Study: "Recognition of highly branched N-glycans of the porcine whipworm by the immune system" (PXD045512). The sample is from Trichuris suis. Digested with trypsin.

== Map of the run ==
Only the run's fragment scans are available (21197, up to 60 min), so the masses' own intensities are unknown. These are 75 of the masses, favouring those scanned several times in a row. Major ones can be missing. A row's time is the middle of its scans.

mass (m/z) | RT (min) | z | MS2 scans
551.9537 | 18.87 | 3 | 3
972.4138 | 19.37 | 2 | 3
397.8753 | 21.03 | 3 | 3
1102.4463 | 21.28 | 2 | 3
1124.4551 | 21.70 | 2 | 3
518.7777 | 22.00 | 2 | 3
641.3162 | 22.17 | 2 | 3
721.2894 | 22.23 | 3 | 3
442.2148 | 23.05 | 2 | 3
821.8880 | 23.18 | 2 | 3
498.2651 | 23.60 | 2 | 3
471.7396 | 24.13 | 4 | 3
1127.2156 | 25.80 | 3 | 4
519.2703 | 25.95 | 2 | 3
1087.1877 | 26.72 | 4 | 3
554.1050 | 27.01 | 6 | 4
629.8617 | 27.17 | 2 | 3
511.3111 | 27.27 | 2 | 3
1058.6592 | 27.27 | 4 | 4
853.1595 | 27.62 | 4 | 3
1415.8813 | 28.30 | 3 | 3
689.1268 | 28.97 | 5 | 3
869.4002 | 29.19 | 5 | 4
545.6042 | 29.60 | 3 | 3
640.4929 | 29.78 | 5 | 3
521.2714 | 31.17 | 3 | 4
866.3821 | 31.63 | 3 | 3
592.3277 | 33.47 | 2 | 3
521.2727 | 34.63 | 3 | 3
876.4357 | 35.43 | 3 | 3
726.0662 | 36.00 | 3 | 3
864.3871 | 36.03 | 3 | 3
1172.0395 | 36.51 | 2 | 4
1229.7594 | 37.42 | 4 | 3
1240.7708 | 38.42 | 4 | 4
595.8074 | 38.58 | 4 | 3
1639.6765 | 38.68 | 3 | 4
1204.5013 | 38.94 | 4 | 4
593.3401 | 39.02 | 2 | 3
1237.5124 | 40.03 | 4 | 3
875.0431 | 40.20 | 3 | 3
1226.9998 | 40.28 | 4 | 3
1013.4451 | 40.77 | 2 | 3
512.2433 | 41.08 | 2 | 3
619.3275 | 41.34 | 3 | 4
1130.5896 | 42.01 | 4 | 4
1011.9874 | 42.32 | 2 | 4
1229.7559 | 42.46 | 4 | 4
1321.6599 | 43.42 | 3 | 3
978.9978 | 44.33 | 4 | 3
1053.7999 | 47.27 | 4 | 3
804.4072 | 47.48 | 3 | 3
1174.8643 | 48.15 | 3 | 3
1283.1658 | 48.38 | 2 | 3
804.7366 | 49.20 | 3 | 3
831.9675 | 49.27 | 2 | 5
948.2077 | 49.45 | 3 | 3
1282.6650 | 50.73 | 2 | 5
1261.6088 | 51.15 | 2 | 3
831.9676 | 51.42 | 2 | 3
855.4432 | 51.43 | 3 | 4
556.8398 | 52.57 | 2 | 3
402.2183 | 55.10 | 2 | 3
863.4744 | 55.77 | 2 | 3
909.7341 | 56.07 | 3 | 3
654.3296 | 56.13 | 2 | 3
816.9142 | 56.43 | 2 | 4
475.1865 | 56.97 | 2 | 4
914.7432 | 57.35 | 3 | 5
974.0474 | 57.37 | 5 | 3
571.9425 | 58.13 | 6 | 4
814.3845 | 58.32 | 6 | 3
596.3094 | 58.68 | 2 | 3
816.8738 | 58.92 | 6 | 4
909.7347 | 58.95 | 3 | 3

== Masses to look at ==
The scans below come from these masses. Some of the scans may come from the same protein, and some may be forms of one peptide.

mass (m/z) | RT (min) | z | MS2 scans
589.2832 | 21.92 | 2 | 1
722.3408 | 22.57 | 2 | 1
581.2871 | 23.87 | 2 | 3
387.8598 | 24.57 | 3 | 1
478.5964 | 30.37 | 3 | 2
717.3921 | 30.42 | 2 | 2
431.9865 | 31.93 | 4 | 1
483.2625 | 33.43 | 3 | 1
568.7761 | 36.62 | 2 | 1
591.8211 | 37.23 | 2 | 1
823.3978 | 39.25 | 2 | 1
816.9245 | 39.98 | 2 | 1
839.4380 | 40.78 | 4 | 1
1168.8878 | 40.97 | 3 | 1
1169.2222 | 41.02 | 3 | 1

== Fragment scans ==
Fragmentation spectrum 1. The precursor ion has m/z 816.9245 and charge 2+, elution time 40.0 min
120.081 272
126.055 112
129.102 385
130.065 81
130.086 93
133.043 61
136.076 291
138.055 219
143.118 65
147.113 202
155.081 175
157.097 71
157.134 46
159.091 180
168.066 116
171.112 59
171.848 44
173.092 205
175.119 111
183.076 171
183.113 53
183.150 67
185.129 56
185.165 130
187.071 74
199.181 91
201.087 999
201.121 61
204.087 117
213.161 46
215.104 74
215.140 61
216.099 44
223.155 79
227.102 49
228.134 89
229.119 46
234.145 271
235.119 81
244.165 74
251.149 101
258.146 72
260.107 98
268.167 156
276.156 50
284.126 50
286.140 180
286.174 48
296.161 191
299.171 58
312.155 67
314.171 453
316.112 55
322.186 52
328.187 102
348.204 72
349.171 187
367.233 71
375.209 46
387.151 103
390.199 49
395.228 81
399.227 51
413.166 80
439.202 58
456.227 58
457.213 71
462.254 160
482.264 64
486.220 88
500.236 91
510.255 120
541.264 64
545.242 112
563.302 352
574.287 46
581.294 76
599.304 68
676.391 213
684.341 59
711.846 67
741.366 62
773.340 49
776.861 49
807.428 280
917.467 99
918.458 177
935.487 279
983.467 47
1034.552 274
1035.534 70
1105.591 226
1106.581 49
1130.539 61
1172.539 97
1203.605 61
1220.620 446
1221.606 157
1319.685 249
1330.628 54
Putative peptide: EAIVDAVQMLTLDSK, 90%
Source protein: glucuronosyltransferase (M513_02687, A0A085MH87)
Assigned peaks:
y1-H2O	129.102
y1-NH3	130.086
int. AV-CO	143.118
y1	147.113
int. AI-CO	157.134
int. AV	171.112
a2	173.092
b2-H2O	183.076
int. AI	185.129
int. IV-CO	185.165
int. DA	187.071
b2	201.087
int. IV	213.161
int. VD	215.104
int. LT	215.140
int. VQ	228.134
int. LD	229.119
y2	234.145
int. QM	260.107
int. VDA	286.140
a3	286.174
b3-H2O	296.161
int. AVQ	299.171
b3	314.171
int. IVD	328.187
y3	349.171
b4-H2O	395.228
int. AIVD	399.227
y4	462.254
b5-H2O	510.255
y5	563.302
b6-H2O	581.294
b6	599.304
y6	676.391
y7	807.428
y8-NH3	918.458
y8	935.487
y9	1034.552
y10	1105.591
y11	1220.620
y12	1319.685

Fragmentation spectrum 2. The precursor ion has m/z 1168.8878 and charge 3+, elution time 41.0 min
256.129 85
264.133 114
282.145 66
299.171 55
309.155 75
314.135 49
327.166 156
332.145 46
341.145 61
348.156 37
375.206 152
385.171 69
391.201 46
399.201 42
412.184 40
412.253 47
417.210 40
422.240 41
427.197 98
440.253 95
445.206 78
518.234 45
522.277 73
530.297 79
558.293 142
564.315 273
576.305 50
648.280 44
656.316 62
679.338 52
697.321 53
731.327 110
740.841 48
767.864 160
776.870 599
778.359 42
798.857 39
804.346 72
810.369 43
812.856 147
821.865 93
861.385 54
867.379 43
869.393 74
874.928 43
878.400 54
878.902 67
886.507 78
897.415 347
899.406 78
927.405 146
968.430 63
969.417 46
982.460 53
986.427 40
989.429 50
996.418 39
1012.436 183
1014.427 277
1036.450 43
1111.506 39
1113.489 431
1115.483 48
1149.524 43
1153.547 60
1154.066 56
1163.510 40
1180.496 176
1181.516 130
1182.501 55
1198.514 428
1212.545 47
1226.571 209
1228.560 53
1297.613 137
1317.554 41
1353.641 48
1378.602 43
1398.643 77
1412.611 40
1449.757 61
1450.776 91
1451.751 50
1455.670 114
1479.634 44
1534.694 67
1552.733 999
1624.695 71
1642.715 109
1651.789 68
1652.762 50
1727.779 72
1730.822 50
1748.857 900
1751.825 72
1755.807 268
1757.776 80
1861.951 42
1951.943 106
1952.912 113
Putative peptide: TETAWSNHSPSPPSYIPVPGTALTDSMDFLER picked at isotope +1, 99%
Source protein: glucuronosyltransferase (M513_02687, A0A085MH87)
Assigned peaks:
int. PGT	256.129
int. PSP-H2O	264.133
int. PSP	282.145
b3-H2O	314.135
int. PGTA	327.166
b3	332.145
int. PSY	348.156
b4-H2O	385.171
int. PGTAL	440.253
int. PPSY	445.206
int. PPSYI	558.293
y4	564.315
b12 2+	648.280
y5	679.338
b14-H2O 2+	731.327
y14-H2O 2+	767.864
y14 2+	776.870
y6	810.369
b15-H2O 2+	812.856
b15 2+	821.865
b16-H2O 2+	869.393
y16 2+	874.928
b16 2+	878.400
b16 2+ M+1	878.902
y7	897.415
a8	899.406
b8	927.405
a9	986.427
b9-H2O	996.418
y8	1012.436
b9	1014.427
y9	1113.489
b11-H2O	1180.496
b11	1198.514
y10	1226.571
y11	1297.613
y12	1398.643
y13	1455.670
b14	1479.634
y14-H2O	1534.694
y14	1552.733
b15-H2O	1624.695
b15	1642.715
y15	1651.789
y16-H2O	1730.822
y16	1748.857
b16	1755.807
y17	1861.951
b18	1951.943

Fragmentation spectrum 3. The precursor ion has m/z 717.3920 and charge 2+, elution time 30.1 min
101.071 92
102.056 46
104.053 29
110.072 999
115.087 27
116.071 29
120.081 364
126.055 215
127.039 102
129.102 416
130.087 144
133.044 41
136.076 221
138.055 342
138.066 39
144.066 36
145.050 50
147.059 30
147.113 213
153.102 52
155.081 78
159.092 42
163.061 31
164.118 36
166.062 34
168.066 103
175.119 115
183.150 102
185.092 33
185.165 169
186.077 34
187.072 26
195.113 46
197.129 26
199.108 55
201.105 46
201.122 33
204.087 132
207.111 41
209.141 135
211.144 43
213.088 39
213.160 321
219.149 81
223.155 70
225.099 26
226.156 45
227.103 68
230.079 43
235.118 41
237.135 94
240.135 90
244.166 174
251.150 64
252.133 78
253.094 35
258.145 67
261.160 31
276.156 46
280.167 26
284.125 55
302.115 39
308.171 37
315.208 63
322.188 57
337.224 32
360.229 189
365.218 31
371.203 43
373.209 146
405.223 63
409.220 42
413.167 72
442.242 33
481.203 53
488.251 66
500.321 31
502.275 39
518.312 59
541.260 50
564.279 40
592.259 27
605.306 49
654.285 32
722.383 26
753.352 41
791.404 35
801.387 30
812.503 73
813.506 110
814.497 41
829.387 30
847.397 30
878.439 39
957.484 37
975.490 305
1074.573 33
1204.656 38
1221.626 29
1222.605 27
Putative peptide: VLFVPSSVYASHK, 99%
Source protein: glucuronosyltransferase (M513_02687, A0A085MH87)
Assigned peaks:
immonium H	110.072
immonium F	120.081
y1-H2O	129.102
y1-NH3	130.087
immonium Y	136.076
y1	147.113
a2	185.165
b2	213.160
b3	360.229
y3	371.203
y4	442.242
y9 2+	488.251
y5	605.306
y7	791.404
y8	878.439
y9-H2O	957.484
y9	975.490
y11	1221.626

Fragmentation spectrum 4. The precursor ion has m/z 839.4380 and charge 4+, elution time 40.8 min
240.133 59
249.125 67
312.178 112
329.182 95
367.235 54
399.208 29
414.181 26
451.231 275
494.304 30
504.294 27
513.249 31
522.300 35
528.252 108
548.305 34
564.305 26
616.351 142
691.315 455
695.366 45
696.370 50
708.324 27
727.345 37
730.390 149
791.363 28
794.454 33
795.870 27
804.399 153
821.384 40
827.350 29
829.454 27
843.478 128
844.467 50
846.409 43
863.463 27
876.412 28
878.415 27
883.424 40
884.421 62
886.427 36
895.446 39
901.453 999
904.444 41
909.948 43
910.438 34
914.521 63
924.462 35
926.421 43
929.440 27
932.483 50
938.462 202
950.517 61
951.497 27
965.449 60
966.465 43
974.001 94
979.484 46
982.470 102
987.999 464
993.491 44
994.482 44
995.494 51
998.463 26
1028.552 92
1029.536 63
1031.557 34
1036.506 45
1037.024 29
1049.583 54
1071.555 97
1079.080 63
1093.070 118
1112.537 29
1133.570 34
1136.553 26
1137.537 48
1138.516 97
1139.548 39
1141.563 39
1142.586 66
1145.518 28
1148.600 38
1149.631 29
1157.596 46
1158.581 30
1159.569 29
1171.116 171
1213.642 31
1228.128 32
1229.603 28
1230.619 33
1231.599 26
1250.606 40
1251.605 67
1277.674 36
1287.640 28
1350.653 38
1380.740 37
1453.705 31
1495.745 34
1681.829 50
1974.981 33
Putative peptide: GLITHGGLNSVVESMWHGVPIVGIPIYSEHR, 99%
Source protein: glucuronosyltransferase (M513_02687, A0A085MH87)
Assigned peaks:
y2	312.178
b4-H2O	367.235
y7 2+	451.231
a5	494.304
b5-H2O	504.294
b5	522.300
y4	528.252
y5	691.315
y6	804.399
b9	863.463
y7-NH3	884.421
y7	901.453
b17 2+	909.948
b18-H2O 2+	929.440
b10-H2O	932.483
b18 2+	938.462
b10	950.517
b19-NH3 2+	979.484
b19 2+	987.999
b11-H2O	1031.557
b20 2+	1036.506
b11	1049.583
y9	1071.555
b21 2+	1093.070
b22 2+	1142.586
b23 2+	1171.116
b13	1277.674
y12	1380.740
b15	1495.745
b16	1681.829
b19	1974.981
Likely interfering peptide: TFTTQETITNAESAKEWFLQNAINPAMVAK [z=4] - b2 249.125, y6 616.351, b6 708.324, y7 730.390, y8 843.478, y10 1028.552, b10 1137.537

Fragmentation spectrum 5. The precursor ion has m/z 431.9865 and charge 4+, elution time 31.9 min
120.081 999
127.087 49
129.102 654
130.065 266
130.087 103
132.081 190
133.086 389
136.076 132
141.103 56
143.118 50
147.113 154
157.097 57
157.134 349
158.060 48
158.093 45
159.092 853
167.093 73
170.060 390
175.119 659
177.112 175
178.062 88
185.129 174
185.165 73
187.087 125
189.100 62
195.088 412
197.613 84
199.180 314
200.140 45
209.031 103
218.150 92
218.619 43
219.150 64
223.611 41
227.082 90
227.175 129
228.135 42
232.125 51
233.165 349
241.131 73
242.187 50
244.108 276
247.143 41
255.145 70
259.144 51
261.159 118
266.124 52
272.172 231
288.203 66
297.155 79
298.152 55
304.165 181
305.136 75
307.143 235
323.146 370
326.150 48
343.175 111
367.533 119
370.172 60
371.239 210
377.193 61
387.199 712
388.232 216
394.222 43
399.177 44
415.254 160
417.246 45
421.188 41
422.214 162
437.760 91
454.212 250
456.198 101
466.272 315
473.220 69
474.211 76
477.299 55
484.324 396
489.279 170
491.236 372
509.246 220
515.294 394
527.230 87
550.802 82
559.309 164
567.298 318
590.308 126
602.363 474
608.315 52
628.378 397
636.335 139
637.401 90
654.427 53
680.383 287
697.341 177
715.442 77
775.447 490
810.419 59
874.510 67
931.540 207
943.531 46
Putative peptide: GHQVSVWGVFLKPDR, 99%
Source protein: glucuronosyltransferase (M513_02687, A0A085MH87)
Assigned peaks:
immonium F	120.081
int. GV-CO	129.102
int. GV	157.097
y1-NH3	158.093
immonium W	159.092
a2	167.093
y1	175.119
b2	195.088
int. QV-CO	200.140
int. VF-CO	219.150
int. QV	228.135
int. FL-CO	233.165
int. LK	242.187
int. WG	244.108
int. VF	247.143
int. FL	261.159
int. HQ	266.124
int. GVF	304.165
b3-H2O	305.136
b3	323.146
int. VWG	343.175
y3-NH3	370.172
y3	387.199
a4	394.222
b4	422.214
y7 2+	437.760
y8 2+	466.272
b5-H2O	491.236
b5	509.246
y4	515.294
y9-NH3 2+	550.802
y9 2+	559.309
b6-H2O	590.308
b6	608.315
y5	628.378
y6	775.447
y7	874.510
y8	931.540

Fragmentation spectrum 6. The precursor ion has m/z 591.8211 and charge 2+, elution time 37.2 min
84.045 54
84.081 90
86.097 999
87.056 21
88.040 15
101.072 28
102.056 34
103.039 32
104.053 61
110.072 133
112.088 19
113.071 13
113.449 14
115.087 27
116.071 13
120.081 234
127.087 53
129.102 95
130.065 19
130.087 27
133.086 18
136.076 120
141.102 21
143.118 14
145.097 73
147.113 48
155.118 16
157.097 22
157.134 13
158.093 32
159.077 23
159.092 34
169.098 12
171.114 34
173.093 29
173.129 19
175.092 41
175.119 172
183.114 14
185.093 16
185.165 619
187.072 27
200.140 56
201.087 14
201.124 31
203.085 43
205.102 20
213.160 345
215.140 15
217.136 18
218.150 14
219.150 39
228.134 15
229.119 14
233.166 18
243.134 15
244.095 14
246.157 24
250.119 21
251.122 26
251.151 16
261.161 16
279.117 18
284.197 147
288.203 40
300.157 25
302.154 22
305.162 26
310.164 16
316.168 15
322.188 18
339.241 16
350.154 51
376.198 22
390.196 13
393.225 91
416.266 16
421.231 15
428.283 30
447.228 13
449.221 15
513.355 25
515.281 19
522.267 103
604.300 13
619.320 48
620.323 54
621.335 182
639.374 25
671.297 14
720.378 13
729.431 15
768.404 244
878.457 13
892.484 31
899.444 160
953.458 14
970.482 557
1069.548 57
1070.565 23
Putative peptide: IVAMFVEAFR, 99%
Source protein: glucuronosyltransferase (M513_02687, A0A085MH87)
Assigned peaks:
immonium E-H2O	84.045
immonium L/I	86.097
immonium E	102.056
immonium M	104.053
immonium R-NH3	112.088
immonium F	120.081
int. VA-CO	143.118
y1-NH3	158.093
int. VA	171.114
int. EA-CO	173.093
int. AM-CO	175.092
y1	175.119
a2	185.165
int. EA	201.087
int. VE-CO	201.124
int. AM	203.085
b2	213.160
int. VE	229.119
int. MF-CO	251.122
int. MF	279.117
b3	284.197
int. VEA	300.157
int. VAM	302.154
y2-NH3	305.162
y2	322.188
int. AMF	350.154
y3-NH3	376.198
y3	393.225
int. VAMF	449.221
y4	522.267
y5	621.335
y6	768.404
y7	899.444
y8-NH3	953.458
y8	970.482
y9	1069.548

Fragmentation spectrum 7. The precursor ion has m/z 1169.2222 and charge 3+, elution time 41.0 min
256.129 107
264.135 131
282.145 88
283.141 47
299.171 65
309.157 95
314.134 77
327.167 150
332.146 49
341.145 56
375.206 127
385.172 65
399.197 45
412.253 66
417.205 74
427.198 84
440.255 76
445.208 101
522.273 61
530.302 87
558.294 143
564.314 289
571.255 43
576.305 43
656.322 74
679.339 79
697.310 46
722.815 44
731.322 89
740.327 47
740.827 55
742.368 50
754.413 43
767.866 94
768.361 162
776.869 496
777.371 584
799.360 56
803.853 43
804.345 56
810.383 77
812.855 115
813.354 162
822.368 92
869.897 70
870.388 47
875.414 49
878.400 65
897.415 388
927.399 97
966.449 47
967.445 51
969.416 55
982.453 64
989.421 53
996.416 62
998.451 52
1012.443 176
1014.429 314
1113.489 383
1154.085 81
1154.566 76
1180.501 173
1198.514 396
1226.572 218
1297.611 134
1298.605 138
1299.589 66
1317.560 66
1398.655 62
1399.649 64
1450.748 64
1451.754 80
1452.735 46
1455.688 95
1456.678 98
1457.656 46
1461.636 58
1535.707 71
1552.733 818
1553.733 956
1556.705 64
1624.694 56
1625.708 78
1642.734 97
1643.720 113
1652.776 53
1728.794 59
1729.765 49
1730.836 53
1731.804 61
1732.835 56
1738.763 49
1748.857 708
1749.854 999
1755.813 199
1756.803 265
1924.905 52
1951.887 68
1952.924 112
Putative peptide: TETAWSNHSPSPPSYIPVPGTALTDSMDFLER picked at isotope +2, 99%
Source protein: glucuronosyltransferase (M513_02687, A0A085MH87)
Assigned peaks:
int. PGT	256.129
int. PSP-H2O	264.135
int. PSP	282.145
b3-H2O	314.134
int. PGTA	327.167
b3	332.146
b4-H2O	385.172
int. PPSY	445.208
int. PPSYI	558.294
y4	564.314
b5-H2O	571.255
y5	679.339
b14-H2O 2+	731.322
b14 2+	740.327
b14 2+ M+1	740.827
y14-H2O 2+	767.866
y14-NH3 2+	768.361
y14 2+	776.869
y14 2+ M+1	777.371
y6	810.383
b15-H2O 2+	812.855
b15-NH3 2+	813.354
b16-NH3 2+	869.897
b16 2+	878.400
y7	897.415
b8	927.399
b9-H2O	996.416
y8	1012.443
b9	1014.429
y9	1113.489
b11-H2O	1180.501
b11	1198.514
y10	1226.572
y11	1297.611
y11 M+1	1298.605
y12	1398.655
y12 M+1	1399.649
y13	1455.688
b14-H2O	1461.636
y14-NH3	1535.707
y14	1552.733
y14 M+1	1553.733
b15-H2O	1624.694
b15-H2O M+1	1625.708
y16-H2O	1730.836
b16-NH3	1738.763
y16	1748.857
y16 M+1	1749.854
b16	1755.813
b16 M+1	1756.803

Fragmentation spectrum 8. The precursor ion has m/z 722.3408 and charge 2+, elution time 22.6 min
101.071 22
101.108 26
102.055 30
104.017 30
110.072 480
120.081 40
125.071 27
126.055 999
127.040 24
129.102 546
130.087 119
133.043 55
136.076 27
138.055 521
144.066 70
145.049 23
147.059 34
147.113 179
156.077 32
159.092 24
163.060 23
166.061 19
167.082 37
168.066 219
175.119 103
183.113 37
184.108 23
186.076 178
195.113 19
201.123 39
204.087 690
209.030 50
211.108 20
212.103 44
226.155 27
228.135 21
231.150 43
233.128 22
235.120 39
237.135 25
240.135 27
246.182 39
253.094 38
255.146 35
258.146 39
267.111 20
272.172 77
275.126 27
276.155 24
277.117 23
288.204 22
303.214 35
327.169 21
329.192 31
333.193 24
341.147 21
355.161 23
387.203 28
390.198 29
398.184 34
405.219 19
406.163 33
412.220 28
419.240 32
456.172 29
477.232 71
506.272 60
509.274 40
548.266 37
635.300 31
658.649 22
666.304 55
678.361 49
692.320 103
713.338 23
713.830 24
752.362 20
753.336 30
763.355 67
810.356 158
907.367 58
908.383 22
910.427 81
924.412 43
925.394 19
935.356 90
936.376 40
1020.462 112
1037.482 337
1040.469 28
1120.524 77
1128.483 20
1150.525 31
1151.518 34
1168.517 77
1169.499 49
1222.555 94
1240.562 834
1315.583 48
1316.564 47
Putative peptide: KFEEFAGSASNEK, 90%
Source protein: glucuronosyltransferase (M513_02687, A0A085MH87)
Assigned peaks:
a1	101.108
immonium E	102.055
immonium F	120.081
y1-H2O	129.102
y1-NH3	130.087
y1	147.113
y2-H2O	258.146
y2	276.155
b3-H2O	387.203
y3	390.198
b3	405.219
y4	477.232
y5	548.266
y6	635.300
y7	692.320
precursor-H2O 2+	713.338
precursor-NH3 2+	713.830
b6	752.362
y8	763.355
y9	910.427
b11-H2O	1150.525
b11-H2O M+1	1151.518
b11	1168.517
y12	1315.583

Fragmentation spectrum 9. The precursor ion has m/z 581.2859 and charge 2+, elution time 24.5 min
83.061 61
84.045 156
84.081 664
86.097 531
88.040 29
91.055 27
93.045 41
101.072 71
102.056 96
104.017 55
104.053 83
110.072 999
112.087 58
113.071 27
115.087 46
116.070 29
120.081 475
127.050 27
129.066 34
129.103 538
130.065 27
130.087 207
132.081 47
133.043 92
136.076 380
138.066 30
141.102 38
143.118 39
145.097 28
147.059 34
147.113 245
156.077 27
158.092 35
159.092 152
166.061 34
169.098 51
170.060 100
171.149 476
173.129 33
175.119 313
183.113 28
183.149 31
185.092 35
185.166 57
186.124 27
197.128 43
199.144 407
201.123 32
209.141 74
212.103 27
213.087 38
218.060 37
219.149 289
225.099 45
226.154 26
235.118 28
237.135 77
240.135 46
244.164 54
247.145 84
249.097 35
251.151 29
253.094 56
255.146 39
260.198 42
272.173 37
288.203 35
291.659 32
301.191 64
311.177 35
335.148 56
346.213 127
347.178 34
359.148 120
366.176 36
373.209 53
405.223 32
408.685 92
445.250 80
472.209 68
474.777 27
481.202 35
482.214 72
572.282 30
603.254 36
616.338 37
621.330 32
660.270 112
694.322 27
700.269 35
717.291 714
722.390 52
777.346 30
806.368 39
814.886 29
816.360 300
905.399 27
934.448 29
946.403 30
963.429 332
Putative peptide: VVFVGGMHC[Carbamidomethyl]R, 99%
Source protein: glucuronosyltransferase (M513_02687, A0A085MH87)
Assigned peaks:
immonium M	104.053
immonium H	110.072
immonium R-NH3	112.087
immonium F	120.081
immonium C(cam)	133.043
y1-NH3	158.092
a2	171.149
y1	175.119
b2	199.144
int. VF-CO	219.149
int. VF	247.145
y2	335.148
b3	346.213
y6 2+	359.148
y7 2+	408.685
y3	472.209
y8 2+	482.214
precursor-H2O 2+	572.282
y4	603.254
y5	660.270
y6-NH3	700.269
y6	717.291
y7	816.360
y8-NH3	946.403
y8	963.429

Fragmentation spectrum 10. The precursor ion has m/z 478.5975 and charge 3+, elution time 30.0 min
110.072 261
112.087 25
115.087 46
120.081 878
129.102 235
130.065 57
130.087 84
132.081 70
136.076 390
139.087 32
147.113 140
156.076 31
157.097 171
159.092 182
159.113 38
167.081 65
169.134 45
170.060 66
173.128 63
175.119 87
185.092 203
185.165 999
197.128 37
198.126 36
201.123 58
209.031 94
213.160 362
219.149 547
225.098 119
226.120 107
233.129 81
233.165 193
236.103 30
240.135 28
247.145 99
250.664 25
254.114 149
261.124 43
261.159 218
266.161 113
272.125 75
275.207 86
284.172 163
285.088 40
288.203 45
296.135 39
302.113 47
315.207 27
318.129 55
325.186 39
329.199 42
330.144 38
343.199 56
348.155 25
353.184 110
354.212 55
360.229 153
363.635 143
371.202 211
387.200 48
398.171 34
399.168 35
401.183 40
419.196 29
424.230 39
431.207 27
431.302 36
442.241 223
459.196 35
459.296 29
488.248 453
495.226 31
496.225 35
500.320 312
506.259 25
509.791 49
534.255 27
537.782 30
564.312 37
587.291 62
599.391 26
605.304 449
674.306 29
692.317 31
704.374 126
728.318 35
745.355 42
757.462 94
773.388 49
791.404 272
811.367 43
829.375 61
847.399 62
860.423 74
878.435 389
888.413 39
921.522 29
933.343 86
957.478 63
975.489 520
The same neutral mass as scan 3, in a different charge state and at about the same time. Recurring here: scan 3's y1, y3, y4, y5, y7, y8, y9 and y9 2+.
Putative peptide: VLFVPSSVYASHK, 99%
Source protein: glucuronosyltransferase (M513_02687, A0A085MH87)
Assigned peaks:
immonium H	110.072
immonium F	120.081
y1-H2O	129.102
y1-NH3	130.087
immonium Y	136.076
y1	147.113
int. PS-CO	157.097
int. PS-H2O	167.081
int. VP-CO	169.134
int. PS	185.092
a2	185.165
int. VP	197.128
b2	213.160
int. FV-CO	219.149
int. SH	225.098
int. LF-CO	233.165
int. FV	247.145
int. PSS-H2O	254.114
int. LF	261.159
y2-H2O	266.161
int. PSS	272.125
y2	284.172
int. ASH	296.135
b3	360.229
y3	371.202
y7-H2O 2+	387.200
y4-H2O	424.230
y8-NH3 2+	431.207
a4	431.302
y4	442.241
int. YASH	459.196
b4	459.296
y9 2+	488.248
int. PSSVY	534.255
y10 2+	537.782
y5-H2O	587.291
y5	605.304
y6	704.374
y7-H2O	773.388
y7	791.404
y8-H2O	860.423
y8	878.435
y9-H2O	957.478
y9	975.489

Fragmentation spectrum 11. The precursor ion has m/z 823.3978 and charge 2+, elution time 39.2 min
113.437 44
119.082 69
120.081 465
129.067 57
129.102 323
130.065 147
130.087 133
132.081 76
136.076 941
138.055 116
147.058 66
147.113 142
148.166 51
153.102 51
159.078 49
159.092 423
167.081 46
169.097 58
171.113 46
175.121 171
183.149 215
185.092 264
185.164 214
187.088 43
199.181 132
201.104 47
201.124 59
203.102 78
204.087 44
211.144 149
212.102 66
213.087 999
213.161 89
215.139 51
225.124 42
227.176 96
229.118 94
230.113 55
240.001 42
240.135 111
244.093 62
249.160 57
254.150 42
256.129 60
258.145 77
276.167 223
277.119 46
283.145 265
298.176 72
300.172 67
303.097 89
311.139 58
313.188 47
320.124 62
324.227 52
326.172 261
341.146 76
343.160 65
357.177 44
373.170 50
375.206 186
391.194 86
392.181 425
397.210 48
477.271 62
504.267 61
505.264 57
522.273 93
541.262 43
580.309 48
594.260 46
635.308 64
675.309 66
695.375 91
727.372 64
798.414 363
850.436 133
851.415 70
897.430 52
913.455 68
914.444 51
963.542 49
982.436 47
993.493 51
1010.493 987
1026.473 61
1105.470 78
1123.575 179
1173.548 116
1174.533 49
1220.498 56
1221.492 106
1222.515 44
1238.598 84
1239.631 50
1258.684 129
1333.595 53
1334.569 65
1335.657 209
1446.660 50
Putative peptide: FYPDIPDAFYIER, 99%
Source protein: glucuronosyltransferase (M513_02687, A0A085MH87)
Assigned peaks:
immonium F	120.081
immonium Y	136.076
y1	175.121
a2	283.145
b2	311.139
int. PDI	326.172
y6-NH3 2+	391.194
int. IPDA	397.210
y4	580.309
y5	727.372
y6	798.414
y8	1010.493
y9	1123.575
y10	1238.598
y11	1335.657

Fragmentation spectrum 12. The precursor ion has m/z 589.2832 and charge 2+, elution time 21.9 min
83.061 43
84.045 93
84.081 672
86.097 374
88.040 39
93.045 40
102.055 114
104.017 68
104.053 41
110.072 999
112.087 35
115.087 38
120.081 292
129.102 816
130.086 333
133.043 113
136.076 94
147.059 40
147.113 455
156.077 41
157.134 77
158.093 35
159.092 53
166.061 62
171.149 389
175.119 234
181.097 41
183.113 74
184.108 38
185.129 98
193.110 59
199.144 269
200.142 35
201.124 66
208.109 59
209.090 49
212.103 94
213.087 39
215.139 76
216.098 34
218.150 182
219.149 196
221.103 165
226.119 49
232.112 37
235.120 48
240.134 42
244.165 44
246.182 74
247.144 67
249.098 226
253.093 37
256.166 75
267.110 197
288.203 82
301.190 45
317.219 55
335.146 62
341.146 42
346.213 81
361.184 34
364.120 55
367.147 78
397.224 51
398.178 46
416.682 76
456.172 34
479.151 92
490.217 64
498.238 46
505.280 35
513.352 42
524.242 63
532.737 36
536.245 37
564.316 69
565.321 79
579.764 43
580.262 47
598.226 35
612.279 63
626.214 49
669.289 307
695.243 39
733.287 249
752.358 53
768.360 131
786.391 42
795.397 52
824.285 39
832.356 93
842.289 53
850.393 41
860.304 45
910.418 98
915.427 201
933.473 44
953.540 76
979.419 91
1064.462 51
Relative to scan 9, the neutral mass is about 15.99 Da heavier. Shared peaks include that scan's b2, b3, y1 and y2. Shifted by that mass, divided by the ion's charge: scan 9's y6 to 733.287, y6 2+ to 367.147, y7 to 832.356, y7 2+ to 416.682, y8 to 979.419.
Putative peptide: VVFVGGM[Oxidation]HC[Carbamidomethyl]R, 95%
Source protein: glucuronosyltransferase (M513_02687, A0A085MH87)
Assigned peaks:
immonium M	104.053
immonium H	110.072
immonium R-NH3	112.087
immonium F	120.081
immonium C(cam)	133.043
y1-NH3	158.093
a2	171.149
y1	175.119
b2	199.144
y2	335.146
b3	346.213
y6 2+	367.147
y7 2+	416.682
y8 2+	490.217
y6-CH4SO	669.289
y6	733.287
y7-CH4SO	768.360
y7	832.356
y8-CH4SO	915.427
y8	979.419

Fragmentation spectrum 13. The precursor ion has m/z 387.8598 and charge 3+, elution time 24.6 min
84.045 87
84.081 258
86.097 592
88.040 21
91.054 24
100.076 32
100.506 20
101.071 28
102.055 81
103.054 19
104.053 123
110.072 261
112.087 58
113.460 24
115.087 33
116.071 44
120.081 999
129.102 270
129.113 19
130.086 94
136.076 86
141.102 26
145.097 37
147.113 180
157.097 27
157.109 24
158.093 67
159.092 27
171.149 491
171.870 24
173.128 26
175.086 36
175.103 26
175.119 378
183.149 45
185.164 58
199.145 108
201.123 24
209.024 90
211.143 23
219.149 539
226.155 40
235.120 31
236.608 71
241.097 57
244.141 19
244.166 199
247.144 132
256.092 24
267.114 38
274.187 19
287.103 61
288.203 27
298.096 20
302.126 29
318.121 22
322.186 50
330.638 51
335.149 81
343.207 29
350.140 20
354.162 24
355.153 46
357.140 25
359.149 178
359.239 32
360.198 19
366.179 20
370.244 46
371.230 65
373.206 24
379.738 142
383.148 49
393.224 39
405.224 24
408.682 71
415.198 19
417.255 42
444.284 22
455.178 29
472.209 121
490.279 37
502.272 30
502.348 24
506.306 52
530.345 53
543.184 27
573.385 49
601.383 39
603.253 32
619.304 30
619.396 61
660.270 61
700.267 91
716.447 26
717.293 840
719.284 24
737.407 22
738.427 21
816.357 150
The same neutral mass as scan 9, in a different charge state and at about the same time. Recurring here: that scan's y2, y3, y4, y5, y6, y6 2+, y7 and y7 2+.
Putative peptide: VVFVGGMHC[Carbamidomethyl]R, 99%
Source protein: glucuronosyltransferase (M513_02687, A0A085MH87)
Assigned peaks:
immonium M	104.053
immonium H	110.072
immonium R-NH3	112.087
immonium F	120.081
int. VG-CO	129.102
immonium R	129.113
int. VG	157.097
y1-H2O	157.109
y1-NH3	158.093
a2	171.149
y1	175.119
b2	199.145
int. VF-CO	219.149
y3 2+	236.608
int. VF	247.144
int. HC[Carbamidomethyl]	298.096
y4 2+	302.126
y2-NH3	318.121
y5 2+	330.638
y2	335.149
y6 2+	359.149
int. GGMH	383.148
y7 2+	408.682
y3-NH3	455.178
y3	472.209
y4	603.253
y5	660.270
y6-NH3	700.267
y6	717.293
y7	816.357

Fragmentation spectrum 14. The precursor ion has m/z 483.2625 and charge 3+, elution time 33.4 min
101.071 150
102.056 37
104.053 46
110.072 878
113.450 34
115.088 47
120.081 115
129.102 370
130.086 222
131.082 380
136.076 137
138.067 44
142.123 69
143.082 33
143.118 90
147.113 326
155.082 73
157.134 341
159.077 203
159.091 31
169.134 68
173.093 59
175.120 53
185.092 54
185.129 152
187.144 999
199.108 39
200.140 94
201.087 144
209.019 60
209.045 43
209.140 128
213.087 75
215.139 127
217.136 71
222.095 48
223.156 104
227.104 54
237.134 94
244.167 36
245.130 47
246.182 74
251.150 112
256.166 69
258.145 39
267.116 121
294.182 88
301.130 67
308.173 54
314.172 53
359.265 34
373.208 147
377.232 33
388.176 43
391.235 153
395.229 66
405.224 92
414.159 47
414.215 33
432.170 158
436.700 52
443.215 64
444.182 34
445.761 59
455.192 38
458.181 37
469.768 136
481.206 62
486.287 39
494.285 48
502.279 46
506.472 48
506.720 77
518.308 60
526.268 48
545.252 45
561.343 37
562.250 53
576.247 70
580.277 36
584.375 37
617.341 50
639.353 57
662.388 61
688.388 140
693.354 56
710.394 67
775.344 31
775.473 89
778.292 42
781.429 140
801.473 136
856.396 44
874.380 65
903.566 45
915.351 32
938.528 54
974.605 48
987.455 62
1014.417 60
Putative peptide: TIMYHLAEELVK picked at isotope +1, 99%
Source protein: glucuronosyltransferase (M513_02687, A0A085MH87)
Assigned peaks:
immonium E	102.056
immonium M	104.053
immonium H	110.072
y1-H2O	129.102
y1-NH3	130.086
immonium Y	136.076
y1	147.113
a2	187.144
b2	215.139
y2	246.182
int. LAE	314.172
y3	359.265
int. YHL	414.215
int. MYH	432.170
int. LAEE	443.215
y8 2+	469.768
int. IMYH	545.252
y6	688.388
y7	801.473
y8	938.528

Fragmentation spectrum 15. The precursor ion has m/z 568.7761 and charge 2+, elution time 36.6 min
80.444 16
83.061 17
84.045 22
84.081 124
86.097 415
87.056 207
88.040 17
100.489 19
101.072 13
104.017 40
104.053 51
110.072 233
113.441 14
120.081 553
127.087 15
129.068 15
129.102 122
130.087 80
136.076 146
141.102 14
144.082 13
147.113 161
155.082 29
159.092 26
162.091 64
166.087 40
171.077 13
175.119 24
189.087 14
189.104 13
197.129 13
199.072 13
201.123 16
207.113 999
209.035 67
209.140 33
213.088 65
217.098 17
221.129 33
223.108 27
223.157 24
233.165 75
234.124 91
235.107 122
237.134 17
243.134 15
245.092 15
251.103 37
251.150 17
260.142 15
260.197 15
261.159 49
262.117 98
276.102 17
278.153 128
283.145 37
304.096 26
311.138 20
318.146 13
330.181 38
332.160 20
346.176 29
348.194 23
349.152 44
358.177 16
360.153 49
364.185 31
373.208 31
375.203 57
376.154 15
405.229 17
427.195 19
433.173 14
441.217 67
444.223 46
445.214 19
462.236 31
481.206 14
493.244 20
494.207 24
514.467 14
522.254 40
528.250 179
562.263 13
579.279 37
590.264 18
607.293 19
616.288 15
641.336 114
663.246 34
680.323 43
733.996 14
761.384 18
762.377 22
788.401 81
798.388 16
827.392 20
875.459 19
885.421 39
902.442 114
Putative peptide: SFNFLSYMK, 99%
Source protein: glucuronosyltransferase (M513_02687, A0A085MH87)
Assigned peaks:
immonium K-NH3	84.081
immonium L/I	86.097
immonium N	87.056
immonium M	104.053
immonium F	120.081
y1-H2O	129.102
y1-NH3	130.087
immonium Y	136.076
y1	147.113
int. LS	201.123
a2	207.113
b2-H2O	217.098
int. SY-CO	223.108
int. FL-CO	233.165
int. FN-CO	234.124
b2	235.107
int. SY	251.103
y2-H2O	260.142
int. FL	261.159
int. FN	262.117
y2	278.153
int. FLS-H2O	330.181
int. LSY-H2O	346.176
int. FLS	348.194
b3	349.152
int. LSY	364.185
int. NFL	375.203
y3	441.217
int. NFLS	462.236
y4	528.250
y5	641.336
y6	788.401
y7-NH3	885.421
y7	902.442

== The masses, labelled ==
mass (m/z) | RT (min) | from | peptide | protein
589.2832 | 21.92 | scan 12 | VVFVGGM[Oxidation]HC[Carbamidomethyl]R | glucuronosyltransferase (A0A085MH87)
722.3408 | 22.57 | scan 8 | KFEEFAGSASNEK | glucuronosyltransferase (A0A085MH87)
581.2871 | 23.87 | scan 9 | VVFVGGMHC[Carbamidomethyl]R | glucuronosyltransferase (A0A085MH87)
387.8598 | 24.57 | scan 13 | VVFVGGMHC[Carbamidomethyl]R | glucuronosyltransferase (A0A085MH87)
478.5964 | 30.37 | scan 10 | VLFVPSSVYASHK | glucuronosyltransferase (A0A085MH87)
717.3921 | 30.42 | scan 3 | VLFVPSSVYASHK | glucuronosyltransferase (A0A085MH87)
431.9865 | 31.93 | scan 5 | GHQVSVWGVFLKPDR | glucuronosyltransferase (A0A085MH87)
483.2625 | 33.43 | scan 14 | TIMYHLAEELVK picked at isotope +1 | glucuronosyltransferase (A0A085MH87)
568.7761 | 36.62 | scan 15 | SFNFLSYMK | glucuronosyltransferase (A0A085MH87)
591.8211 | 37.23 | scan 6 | IVAMFVEAFR | glucuronosyltransferase (A0A085MH87)
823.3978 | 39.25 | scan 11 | FYPDIPDAFYIER | glucuronosyltransferase (A0A085MH87)
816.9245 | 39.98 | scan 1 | EAIVDAVQMLTLDSK | glucuronosyltransferase (A0A085MH87)
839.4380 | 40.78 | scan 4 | GLITHGGLNSVVESMWHGVPIVGIPIYSEHR | glucuronosyltransferase (A0A085MH87)
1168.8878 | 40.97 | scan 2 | TETAWSNHSPSPPSYIPVPGTALTDSMDFLER picked at isotope +1 | glucuronosyltransferase (A0A085MH87)
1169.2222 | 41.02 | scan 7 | TETAWSNHSPSPPSYIPVPGTALTDSMDFLER picked at isotope +2 | glucuronosyltransferase (A0A085MH87)

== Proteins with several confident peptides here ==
- Scans 1, 2, 3, 4, 5, 6, 7, 8, 9, 10, 11, 12, 13, 14 and 15: 11 peptides of glucuronosyltransferase (M513_02687, A0A085MH87). These scans cover residues 25-49, 51-65, 176-216, 236-248, 271-280, 288-300, 320-329, 370-400 and 423-437 of its 542 residues.